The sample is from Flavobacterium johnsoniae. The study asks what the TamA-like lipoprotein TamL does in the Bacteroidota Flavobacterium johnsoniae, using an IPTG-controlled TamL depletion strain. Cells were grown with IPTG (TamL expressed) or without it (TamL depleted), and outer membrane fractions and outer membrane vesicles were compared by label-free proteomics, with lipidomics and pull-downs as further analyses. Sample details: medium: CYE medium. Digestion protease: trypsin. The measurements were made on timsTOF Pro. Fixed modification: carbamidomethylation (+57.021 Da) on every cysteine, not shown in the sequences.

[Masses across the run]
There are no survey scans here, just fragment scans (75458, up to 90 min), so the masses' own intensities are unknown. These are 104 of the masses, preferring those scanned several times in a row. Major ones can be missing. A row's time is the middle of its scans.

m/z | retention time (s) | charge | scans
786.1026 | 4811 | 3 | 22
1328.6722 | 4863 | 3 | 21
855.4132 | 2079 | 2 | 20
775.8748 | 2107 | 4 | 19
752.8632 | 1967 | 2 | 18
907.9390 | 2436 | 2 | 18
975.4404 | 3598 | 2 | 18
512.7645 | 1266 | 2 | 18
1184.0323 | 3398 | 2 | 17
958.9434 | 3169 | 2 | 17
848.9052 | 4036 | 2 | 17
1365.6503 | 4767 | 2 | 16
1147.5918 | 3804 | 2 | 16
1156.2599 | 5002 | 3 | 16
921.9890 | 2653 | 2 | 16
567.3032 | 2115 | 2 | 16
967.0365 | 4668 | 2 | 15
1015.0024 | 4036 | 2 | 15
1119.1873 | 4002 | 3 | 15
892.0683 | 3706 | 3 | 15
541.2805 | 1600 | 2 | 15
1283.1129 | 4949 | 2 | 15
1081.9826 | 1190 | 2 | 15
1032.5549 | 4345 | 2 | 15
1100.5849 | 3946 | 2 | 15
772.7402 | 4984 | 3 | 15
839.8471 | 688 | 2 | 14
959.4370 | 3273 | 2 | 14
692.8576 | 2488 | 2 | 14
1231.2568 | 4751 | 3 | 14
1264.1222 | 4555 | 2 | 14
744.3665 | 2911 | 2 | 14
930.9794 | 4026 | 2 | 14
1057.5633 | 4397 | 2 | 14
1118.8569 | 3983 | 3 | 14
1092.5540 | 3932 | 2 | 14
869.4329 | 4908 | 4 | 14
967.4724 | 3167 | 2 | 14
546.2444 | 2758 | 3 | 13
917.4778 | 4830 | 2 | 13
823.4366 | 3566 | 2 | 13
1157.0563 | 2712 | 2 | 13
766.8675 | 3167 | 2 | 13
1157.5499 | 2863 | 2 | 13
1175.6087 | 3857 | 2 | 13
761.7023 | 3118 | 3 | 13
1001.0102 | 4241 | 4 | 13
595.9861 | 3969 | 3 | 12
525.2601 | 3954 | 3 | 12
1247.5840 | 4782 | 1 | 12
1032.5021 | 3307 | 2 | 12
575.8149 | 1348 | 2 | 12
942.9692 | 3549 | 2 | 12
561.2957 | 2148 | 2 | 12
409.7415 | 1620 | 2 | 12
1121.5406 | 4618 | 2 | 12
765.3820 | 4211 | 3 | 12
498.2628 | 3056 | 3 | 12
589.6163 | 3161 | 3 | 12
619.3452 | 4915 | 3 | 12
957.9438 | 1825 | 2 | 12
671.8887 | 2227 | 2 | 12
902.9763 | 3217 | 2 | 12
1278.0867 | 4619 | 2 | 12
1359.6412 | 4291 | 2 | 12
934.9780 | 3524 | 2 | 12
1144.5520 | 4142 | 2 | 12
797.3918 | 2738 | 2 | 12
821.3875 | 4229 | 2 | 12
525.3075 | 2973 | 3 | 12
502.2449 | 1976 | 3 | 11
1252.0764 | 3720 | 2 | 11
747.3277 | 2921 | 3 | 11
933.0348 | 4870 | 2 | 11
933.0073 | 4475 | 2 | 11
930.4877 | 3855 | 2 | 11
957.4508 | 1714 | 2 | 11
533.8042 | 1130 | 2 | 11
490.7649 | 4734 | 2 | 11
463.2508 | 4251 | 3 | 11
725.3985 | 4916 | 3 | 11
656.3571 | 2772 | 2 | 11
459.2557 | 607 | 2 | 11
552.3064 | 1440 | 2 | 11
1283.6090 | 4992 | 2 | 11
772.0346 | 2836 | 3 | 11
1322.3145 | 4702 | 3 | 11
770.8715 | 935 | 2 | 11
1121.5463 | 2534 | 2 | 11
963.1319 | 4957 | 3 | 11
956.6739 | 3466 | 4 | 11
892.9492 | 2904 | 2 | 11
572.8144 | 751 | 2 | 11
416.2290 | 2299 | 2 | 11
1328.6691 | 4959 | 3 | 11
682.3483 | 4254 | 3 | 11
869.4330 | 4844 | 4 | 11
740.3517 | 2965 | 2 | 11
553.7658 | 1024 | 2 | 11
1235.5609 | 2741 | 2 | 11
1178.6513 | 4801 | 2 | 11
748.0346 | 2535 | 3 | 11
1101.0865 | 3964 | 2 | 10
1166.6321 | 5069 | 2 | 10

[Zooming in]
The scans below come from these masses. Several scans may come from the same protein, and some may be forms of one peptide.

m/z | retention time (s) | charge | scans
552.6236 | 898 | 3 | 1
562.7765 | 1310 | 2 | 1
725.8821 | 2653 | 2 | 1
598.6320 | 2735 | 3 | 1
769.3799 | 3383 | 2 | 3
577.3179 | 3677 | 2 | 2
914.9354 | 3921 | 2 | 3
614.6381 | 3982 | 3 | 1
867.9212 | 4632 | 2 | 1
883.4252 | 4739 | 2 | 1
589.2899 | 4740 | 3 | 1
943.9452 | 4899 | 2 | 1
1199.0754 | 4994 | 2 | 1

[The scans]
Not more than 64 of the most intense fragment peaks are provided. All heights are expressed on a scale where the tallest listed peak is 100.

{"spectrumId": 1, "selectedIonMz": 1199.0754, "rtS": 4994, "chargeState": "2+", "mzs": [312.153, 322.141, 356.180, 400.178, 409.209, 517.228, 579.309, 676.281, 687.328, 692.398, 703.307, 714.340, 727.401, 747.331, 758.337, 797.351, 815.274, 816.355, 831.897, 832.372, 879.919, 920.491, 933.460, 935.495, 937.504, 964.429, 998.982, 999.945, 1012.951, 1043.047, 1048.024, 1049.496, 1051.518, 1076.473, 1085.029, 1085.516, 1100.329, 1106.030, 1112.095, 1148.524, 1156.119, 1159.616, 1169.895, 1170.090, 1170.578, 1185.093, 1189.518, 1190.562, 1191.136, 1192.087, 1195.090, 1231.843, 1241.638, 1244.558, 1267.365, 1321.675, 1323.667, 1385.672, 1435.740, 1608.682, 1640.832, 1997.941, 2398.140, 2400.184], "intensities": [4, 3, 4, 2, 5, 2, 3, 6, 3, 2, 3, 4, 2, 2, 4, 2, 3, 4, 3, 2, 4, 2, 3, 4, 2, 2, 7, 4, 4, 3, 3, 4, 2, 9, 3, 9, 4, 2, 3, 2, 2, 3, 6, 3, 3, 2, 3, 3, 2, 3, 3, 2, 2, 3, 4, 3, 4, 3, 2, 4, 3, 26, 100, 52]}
Leading candidate: IDATPMEGFNPAAFNEILGFDK
How sure: probable
Protein: Nitroreductase (SAMN05444388_102460, A0A1M5JBM0)
Fragment matches: 1076.473 b10; 998.982 y18++; 409.209 y3; 935.495 y8; 758.337 b7; 1049.496 y19++; 579.309 y5; 1085.029 y20++; 1244.558 b12; 1190.562 prec-NH3++; 1321.675 y12; 1435.740 y13; 692.398 y6; 797.351 b8-H2O

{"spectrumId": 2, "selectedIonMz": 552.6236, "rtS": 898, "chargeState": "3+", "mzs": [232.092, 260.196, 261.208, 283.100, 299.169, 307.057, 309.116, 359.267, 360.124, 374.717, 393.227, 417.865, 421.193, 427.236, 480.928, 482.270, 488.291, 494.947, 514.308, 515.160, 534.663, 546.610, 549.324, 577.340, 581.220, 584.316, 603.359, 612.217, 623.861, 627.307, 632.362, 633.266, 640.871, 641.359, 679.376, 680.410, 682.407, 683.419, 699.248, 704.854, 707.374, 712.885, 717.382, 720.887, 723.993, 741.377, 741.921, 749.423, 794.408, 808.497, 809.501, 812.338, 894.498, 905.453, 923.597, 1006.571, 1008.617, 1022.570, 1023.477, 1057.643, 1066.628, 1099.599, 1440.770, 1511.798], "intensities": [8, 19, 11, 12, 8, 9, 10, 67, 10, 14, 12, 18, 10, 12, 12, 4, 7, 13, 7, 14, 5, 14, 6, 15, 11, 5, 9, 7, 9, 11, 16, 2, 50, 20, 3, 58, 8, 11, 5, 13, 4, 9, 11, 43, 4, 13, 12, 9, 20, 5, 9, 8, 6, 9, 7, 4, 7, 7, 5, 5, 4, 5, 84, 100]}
Leading candidate: GSACQSGSIKPSHVLK
How sure: confident
Protein: cysteine desulfurase (Fjoh_2511, A5FGX3)
Fragment matches: 1511.798 y14; 1440.770 y13; 359.267 y3; 680.410 y6; 640.871 y12++; 720.887 y13++; 260.196 y2; 632.362 y12-NH3++; 546.610 prec-H2O+++; 480.928 y13+++; 232.092 int SGS; 1008.617 y9; 808.497 y7

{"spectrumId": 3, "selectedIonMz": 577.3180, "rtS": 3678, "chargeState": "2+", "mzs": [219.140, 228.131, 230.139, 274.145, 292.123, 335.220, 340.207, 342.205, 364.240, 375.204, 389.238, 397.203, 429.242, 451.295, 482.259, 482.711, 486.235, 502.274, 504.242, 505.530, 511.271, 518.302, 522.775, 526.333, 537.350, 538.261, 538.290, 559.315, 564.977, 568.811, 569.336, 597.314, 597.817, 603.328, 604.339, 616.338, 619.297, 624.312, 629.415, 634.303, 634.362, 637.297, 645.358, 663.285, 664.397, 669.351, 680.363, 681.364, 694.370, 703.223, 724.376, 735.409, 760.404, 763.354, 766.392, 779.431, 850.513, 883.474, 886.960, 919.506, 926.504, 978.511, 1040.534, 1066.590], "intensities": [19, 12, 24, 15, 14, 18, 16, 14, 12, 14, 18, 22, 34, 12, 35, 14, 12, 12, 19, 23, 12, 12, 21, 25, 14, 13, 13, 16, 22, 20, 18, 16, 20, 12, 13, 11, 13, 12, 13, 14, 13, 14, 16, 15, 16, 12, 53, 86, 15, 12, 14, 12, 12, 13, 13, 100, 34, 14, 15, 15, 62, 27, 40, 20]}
Leading candidate: LNFVYQIEK
How sure: confident
Protein: N-acetyltransferase domain-containing protein (Fjoh_3181, A5FF19)
Fragment matches: 779.431 y6; 926.504 y7; 680.363 y5; 1040.534 y8; 568.811 prec-NH3++; 389.238 y3; 375.204 b3; 228.131 b2

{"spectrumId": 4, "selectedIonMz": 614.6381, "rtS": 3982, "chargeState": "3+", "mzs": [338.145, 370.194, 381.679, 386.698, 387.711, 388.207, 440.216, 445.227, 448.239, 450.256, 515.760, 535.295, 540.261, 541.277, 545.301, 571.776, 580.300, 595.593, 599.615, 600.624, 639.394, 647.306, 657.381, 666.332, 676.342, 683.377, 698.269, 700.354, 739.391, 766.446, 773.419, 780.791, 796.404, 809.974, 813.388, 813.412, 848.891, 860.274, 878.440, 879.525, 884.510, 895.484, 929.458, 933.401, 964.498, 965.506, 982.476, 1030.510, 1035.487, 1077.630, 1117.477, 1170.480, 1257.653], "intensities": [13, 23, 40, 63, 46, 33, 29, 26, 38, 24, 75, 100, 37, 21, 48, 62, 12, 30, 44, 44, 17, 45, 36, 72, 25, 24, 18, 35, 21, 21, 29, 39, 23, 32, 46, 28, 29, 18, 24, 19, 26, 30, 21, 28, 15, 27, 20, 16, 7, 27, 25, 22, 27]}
Leading candidate: HHIVGIDQEFMSPFGK
How sure: probable
Protein: Aminotransferase, class V (Fjoh_2795, A5FG50)
Fragment matches: 535.295 y5; 666.332 y6; 813.388 y7; 657.381 b6; 388.207 b3; 370.194 b3-H2O

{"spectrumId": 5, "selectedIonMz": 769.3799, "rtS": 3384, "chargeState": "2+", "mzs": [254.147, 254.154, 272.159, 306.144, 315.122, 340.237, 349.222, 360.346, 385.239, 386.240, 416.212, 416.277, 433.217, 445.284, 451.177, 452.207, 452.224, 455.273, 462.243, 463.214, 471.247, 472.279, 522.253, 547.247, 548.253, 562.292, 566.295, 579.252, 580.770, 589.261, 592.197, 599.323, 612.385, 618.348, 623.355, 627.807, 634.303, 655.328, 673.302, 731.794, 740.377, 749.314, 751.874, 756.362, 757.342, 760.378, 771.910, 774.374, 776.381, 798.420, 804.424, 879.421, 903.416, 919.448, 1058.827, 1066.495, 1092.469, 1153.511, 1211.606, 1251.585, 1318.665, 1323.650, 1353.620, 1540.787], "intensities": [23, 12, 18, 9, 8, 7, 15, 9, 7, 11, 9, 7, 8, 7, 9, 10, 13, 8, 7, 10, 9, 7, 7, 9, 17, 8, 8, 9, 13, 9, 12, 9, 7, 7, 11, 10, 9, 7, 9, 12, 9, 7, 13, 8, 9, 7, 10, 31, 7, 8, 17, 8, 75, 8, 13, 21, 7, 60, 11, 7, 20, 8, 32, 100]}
Leading candidate: ALSLSYENLDQER
How sure: confident
Protein: cysteine desulfurase (Fjoh_2511, A5FGX3)
Fragment matches: 903.416 y7; 1153.511 y9; 1353.620 y11; 774.374 y6; 254.147 b3-H2O; 1066.495 y8; 272.159 b3; 452.207 y7++; 757.342 y6-NH3; 547.247 y4; 756.362 y6-H2O; 472.279 b5; 385.239 b4; 760.378 prec-H2O++

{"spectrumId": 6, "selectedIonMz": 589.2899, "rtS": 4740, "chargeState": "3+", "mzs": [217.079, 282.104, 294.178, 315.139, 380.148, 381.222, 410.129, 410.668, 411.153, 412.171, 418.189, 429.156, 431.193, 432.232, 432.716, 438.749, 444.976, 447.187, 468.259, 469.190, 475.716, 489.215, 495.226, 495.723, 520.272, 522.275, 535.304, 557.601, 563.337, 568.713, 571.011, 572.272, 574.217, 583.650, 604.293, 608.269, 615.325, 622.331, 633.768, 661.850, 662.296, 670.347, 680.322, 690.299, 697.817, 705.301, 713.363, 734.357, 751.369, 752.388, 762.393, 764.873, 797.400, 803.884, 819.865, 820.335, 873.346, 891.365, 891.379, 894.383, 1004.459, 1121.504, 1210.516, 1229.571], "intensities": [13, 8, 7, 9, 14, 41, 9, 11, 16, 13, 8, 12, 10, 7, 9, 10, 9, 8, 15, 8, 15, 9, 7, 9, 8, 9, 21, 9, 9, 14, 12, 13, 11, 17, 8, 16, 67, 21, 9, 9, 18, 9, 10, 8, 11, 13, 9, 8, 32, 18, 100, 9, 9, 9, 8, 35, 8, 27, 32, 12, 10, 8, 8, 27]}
Leading candidate: DPESYLDAIFFSPHK
How sure: confident
Protein: Aminotransferase, class V (Fjoh_2795, A5FG50)
Fragment matches: 762.393 y6; 615.325 y5; 381.222 y3; 820.335 b7; 891.379 b8; 411.153 b4-H2O; 468.259 y4; 705.301 b6; 429.156 b4; 574.217 b5-H2O; 1004.459 b9; 522.275 y9-H2O++; 873.346 b8-H2O

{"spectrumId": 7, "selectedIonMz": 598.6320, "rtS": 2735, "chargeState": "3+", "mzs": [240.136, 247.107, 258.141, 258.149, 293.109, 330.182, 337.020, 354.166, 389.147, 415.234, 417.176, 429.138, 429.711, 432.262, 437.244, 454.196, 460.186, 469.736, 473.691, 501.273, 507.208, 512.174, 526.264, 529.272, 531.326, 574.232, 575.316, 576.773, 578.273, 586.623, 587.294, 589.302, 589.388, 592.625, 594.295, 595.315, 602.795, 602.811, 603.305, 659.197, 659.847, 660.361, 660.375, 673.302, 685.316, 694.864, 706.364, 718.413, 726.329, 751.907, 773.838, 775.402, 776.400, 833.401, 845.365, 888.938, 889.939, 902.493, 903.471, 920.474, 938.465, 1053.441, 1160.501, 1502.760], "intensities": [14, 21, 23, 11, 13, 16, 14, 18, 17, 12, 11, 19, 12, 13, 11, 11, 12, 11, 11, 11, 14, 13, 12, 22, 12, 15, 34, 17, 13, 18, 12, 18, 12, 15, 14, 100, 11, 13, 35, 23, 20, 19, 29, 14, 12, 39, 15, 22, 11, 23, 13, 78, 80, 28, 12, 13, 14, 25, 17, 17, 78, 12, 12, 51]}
Leading candidate: QYNALFHSDTVQSVGK
How sure: probable
Protein: cysteine desulfurase (Fjoh_2511, A5FGX3)
Fragment matches: 1502.760 y14; 694.864 y13++; 833.401 y15++; 529.272 y10++; 718.413 y7; 389.147 b3-NH3; 920.474 y9; 592.625 prec-H2O+++; 594.295 y11-NH3++; 1160.501 b10-NH3; 460.186 b4-NH3; 602.795 y11++; 501.273 y5-NH3

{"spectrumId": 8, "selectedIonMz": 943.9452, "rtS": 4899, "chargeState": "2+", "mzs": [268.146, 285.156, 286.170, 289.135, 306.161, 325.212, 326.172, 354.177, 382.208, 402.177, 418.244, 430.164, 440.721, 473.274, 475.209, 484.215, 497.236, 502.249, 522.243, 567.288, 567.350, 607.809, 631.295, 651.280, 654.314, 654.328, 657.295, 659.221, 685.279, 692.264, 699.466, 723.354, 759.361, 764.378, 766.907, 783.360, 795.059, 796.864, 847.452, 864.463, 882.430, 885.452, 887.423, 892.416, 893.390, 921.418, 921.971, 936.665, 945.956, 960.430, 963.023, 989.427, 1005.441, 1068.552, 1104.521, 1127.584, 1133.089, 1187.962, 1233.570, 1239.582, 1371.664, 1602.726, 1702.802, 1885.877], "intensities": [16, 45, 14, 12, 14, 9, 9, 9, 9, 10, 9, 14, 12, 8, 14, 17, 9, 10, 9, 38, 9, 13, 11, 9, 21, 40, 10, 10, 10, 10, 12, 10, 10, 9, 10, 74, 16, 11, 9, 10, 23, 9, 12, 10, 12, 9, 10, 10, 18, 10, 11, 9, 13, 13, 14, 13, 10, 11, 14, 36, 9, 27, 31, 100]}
Leading candidate: NAVSFEDELVESWFKS
How sure: probable
Protein: Aminotransferase, class V (Fjoh_2795, A5FG50)
Fragment matches: 783.360 y6; 285.156 b3; 654.328 y5; 567.288 y4; 1239.582 y10; 1602.726 y13; 882.430 y7; 1104.521 b10; 1233.570 b11; 1005.441 b9; 354.177 b4-H2O

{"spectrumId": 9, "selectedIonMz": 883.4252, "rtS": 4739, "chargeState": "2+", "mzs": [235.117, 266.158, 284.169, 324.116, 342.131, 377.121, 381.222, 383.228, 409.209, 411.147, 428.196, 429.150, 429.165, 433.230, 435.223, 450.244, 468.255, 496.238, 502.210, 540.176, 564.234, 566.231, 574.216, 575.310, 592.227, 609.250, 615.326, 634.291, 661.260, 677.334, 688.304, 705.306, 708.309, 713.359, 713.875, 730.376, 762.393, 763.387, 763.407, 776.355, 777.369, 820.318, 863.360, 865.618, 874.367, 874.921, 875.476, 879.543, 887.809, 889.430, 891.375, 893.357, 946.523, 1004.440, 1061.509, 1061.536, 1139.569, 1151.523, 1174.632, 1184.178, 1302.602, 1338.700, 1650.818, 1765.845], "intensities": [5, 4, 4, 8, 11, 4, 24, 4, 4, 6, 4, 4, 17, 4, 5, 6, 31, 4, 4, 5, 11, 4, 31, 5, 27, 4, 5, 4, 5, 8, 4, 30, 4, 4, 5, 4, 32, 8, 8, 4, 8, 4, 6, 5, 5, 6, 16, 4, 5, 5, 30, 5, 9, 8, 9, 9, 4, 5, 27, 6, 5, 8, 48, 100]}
The same neutral mass as scan 6, at another charge and at about the same time. The peaks in common include scan 6's b4, b6, b8, b9, y3, y4, y5 and y6.
Leading candidate: DPESYLDAIFFSPHK
How sure: confident
Protein: Aminotransferase, class V (Fjoh_2795, A5FG50)
Fragment matches: 1765.845 prec; 1650.818 y14; 762.393 y6; 468.255 y4; 574.216 b5-H2O; 705.306 b6; 891.375 b8; 592.227 b5; 1174.632 y10; 381.222 y3; 429.165 b4; 875.476 y7; 342.131 b3; 564.234 a5; 946.523 y8; 1061.536 y9; 324.116 b3-H2O; 1004.440 b9; 874.921 prec-NH3++; 450.244 y4-H2O; 411.147 b4-H2O; 615.326 y5; 1151.523 b10; 235.117 int PH; 284.169 y2

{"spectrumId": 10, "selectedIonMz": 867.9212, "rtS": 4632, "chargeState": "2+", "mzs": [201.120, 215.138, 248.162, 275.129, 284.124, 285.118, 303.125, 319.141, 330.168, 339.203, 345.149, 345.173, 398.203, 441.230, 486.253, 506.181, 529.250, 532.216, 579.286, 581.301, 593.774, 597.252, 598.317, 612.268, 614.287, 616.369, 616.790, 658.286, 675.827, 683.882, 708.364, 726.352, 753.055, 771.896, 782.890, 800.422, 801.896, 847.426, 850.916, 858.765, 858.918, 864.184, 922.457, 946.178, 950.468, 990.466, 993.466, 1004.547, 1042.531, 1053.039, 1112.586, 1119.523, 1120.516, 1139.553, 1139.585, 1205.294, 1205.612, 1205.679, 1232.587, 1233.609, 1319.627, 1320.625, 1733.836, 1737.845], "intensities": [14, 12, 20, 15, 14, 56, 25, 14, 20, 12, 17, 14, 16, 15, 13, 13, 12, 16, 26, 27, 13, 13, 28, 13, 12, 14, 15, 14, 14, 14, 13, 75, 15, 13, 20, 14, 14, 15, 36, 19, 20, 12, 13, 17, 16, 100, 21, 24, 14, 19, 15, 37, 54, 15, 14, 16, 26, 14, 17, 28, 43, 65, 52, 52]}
Leading candidate: NSTISLETYFQEFR
How sure: confident
Protein: Aminotransferase, class V (Fjoh_2795, A5FG50)
Fragment matches: 990.466 y7; 726.352 y5; 1320.625 y10 isotope; 285.118 b3-H2O; 1319.627 y10; 1119.523 y8; 598.317 b6-H2O; 579.286 y4; 303.125 b3; 858.918 prec-H2O++; 1232.587 y9; 398.203 b4-H2O; 616.790 y9++; 275.129 a3; 801.896 y13-H2O++

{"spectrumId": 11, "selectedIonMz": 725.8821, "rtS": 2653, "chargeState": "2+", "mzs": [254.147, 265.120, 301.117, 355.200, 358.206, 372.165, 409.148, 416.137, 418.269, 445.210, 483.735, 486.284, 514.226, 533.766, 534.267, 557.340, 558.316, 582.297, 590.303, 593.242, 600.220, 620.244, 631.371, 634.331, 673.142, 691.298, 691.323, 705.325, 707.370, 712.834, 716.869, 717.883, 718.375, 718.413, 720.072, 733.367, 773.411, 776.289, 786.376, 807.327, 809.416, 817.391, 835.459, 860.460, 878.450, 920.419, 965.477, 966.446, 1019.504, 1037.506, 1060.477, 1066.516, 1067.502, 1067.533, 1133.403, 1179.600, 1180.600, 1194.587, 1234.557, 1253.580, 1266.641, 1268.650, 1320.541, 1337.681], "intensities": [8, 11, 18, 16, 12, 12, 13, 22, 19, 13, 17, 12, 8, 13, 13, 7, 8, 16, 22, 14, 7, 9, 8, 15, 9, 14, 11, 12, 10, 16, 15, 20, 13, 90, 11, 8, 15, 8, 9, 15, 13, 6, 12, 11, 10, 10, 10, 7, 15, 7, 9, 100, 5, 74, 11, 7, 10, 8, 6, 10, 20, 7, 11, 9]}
Leading candidate: IASITSCSNVTGIK
How sure: confident
Protein: Aminotransferase, class V (Fjoh_2795, A5FG50)
Fragment matches: 1066.516 y10; 718.413 y7; 590.303 y11++; 1266.641 y12; 418.269 y4; 716.869 prec-H2O++; 533.766 y10++; 534.267 y10++ isotope; 486.284 b5; 965.477 y9; 878.450 y8; 1180.600 y11 isotope; 1337.681 y13; 631.371 y6; 254.147 b3-H2O; 733.367 b7; 1179.600 y11

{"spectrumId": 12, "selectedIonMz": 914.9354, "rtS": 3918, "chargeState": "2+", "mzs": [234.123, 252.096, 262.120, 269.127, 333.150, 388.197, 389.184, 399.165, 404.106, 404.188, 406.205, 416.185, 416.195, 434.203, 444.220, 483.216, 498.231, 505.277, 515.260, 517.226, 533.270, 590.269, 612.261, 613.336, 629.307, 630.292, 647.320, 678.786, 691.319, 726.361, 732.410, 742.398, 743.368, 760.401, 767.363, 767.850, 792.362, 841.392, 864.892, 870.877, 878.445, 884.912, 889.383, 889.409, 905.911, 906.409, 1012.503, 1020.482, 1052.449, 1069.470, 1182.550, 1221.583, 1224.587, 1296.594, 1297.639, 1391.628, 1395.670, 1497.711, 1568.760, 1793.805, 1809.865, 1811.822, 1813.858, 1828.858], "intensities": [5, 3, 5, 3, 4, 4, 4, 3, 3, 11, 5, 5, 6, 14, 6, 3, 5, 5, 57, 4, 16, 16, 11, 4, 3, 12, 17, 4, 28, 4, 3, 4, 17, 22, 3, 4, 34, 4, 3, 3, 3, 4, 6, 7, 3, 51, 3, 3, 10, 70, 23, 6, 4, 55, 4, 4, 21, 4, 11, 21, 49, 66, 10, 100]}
Leading candidate: none found

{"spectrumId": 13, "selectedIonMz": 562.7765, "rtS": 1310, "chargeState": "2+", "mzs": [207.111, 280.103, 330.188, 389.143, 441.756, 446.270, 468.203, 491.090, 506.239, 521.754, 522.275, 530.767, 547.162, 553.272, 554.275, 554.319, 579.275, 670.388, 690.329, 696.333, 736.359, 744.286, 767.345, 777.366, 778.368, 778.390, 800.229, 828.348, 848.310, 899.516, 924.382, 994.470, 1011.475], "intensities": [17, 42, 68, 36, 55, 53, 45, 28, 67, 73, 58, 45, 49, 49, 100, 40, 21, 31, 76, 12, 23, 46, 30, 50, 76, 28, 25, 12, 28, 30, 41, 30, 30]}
Leading candidate: ISFSHYNTR
How sure: confident
Protein: cysteine desulfurase (Fjoh_2511, A5FGX3)
Fragment matches: 554.275 prec-NH3++; 690.329 y5; 506.239 y8++; 777.366 y6; 553.272 y4; 1011.475 y8

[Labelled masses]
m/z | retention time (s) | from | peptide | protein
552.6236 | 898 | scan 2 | GSACQSGSIKPSHVLK | cysteine desulfurase (A5FGX3)
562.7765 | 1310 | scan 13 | ISFSHYNTR | cysteine desulfurase (A5FGX3)
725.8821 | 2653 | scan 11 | IASITSCSNVTGIK | Aminotransferase, class V (A5FG50)
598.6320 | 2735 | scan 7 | QYNALFHSDTVQSVGK | cysteine desulfurase (A5FGX3)
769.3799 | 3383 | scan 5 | ALSLSYENLDQER | cysteine desulfurase (A5FGX3)
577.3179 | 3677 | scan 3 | LNFVYQIEK | N-acetyltransferase domain-containing protein (A5FF19)
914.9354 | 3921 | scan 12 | not assigned | -
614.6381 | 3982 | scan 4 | HHIVGIDQEFMSPFGK | Aminotransferase, class V (A5FG50)
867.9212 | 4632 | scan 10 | NSTISLETYFQEFR | Aminotransferase, class V (A5FG50)
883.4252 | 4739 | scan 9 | DPESYLDAIFFSPHK | Aminotransferase, class V (A5FG50)
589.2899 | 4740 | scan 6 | DPESYLDAIFFSPHK | Aminotransferase, class V (A5FG50)
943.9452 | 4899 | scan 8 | NAVSFEDELVESWFKS | Aminotransferase, class V (A5FG50)
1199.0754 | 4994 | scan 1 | IDATPMEGFNPAAFNEILGFDK | Nitroreductase (A0A1M5JBM0)

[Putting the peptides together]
- Scans 2, 5, 7 and 13: 4 peptides of cysteine desulfurase (Fjoh_2511, A5FGX3). These scans cover residues 183-198, 264-276, 338-353 and 368-376 of its 389 residues.
- Scans 4, 6, 8, 9, 10 and 11: 5 peptides of Aminotransferase, class V (Fjoh_2795, A5FG50). These scans cover residues 5-34, 192-205, 241-255 and 480-495 of its 495 residues.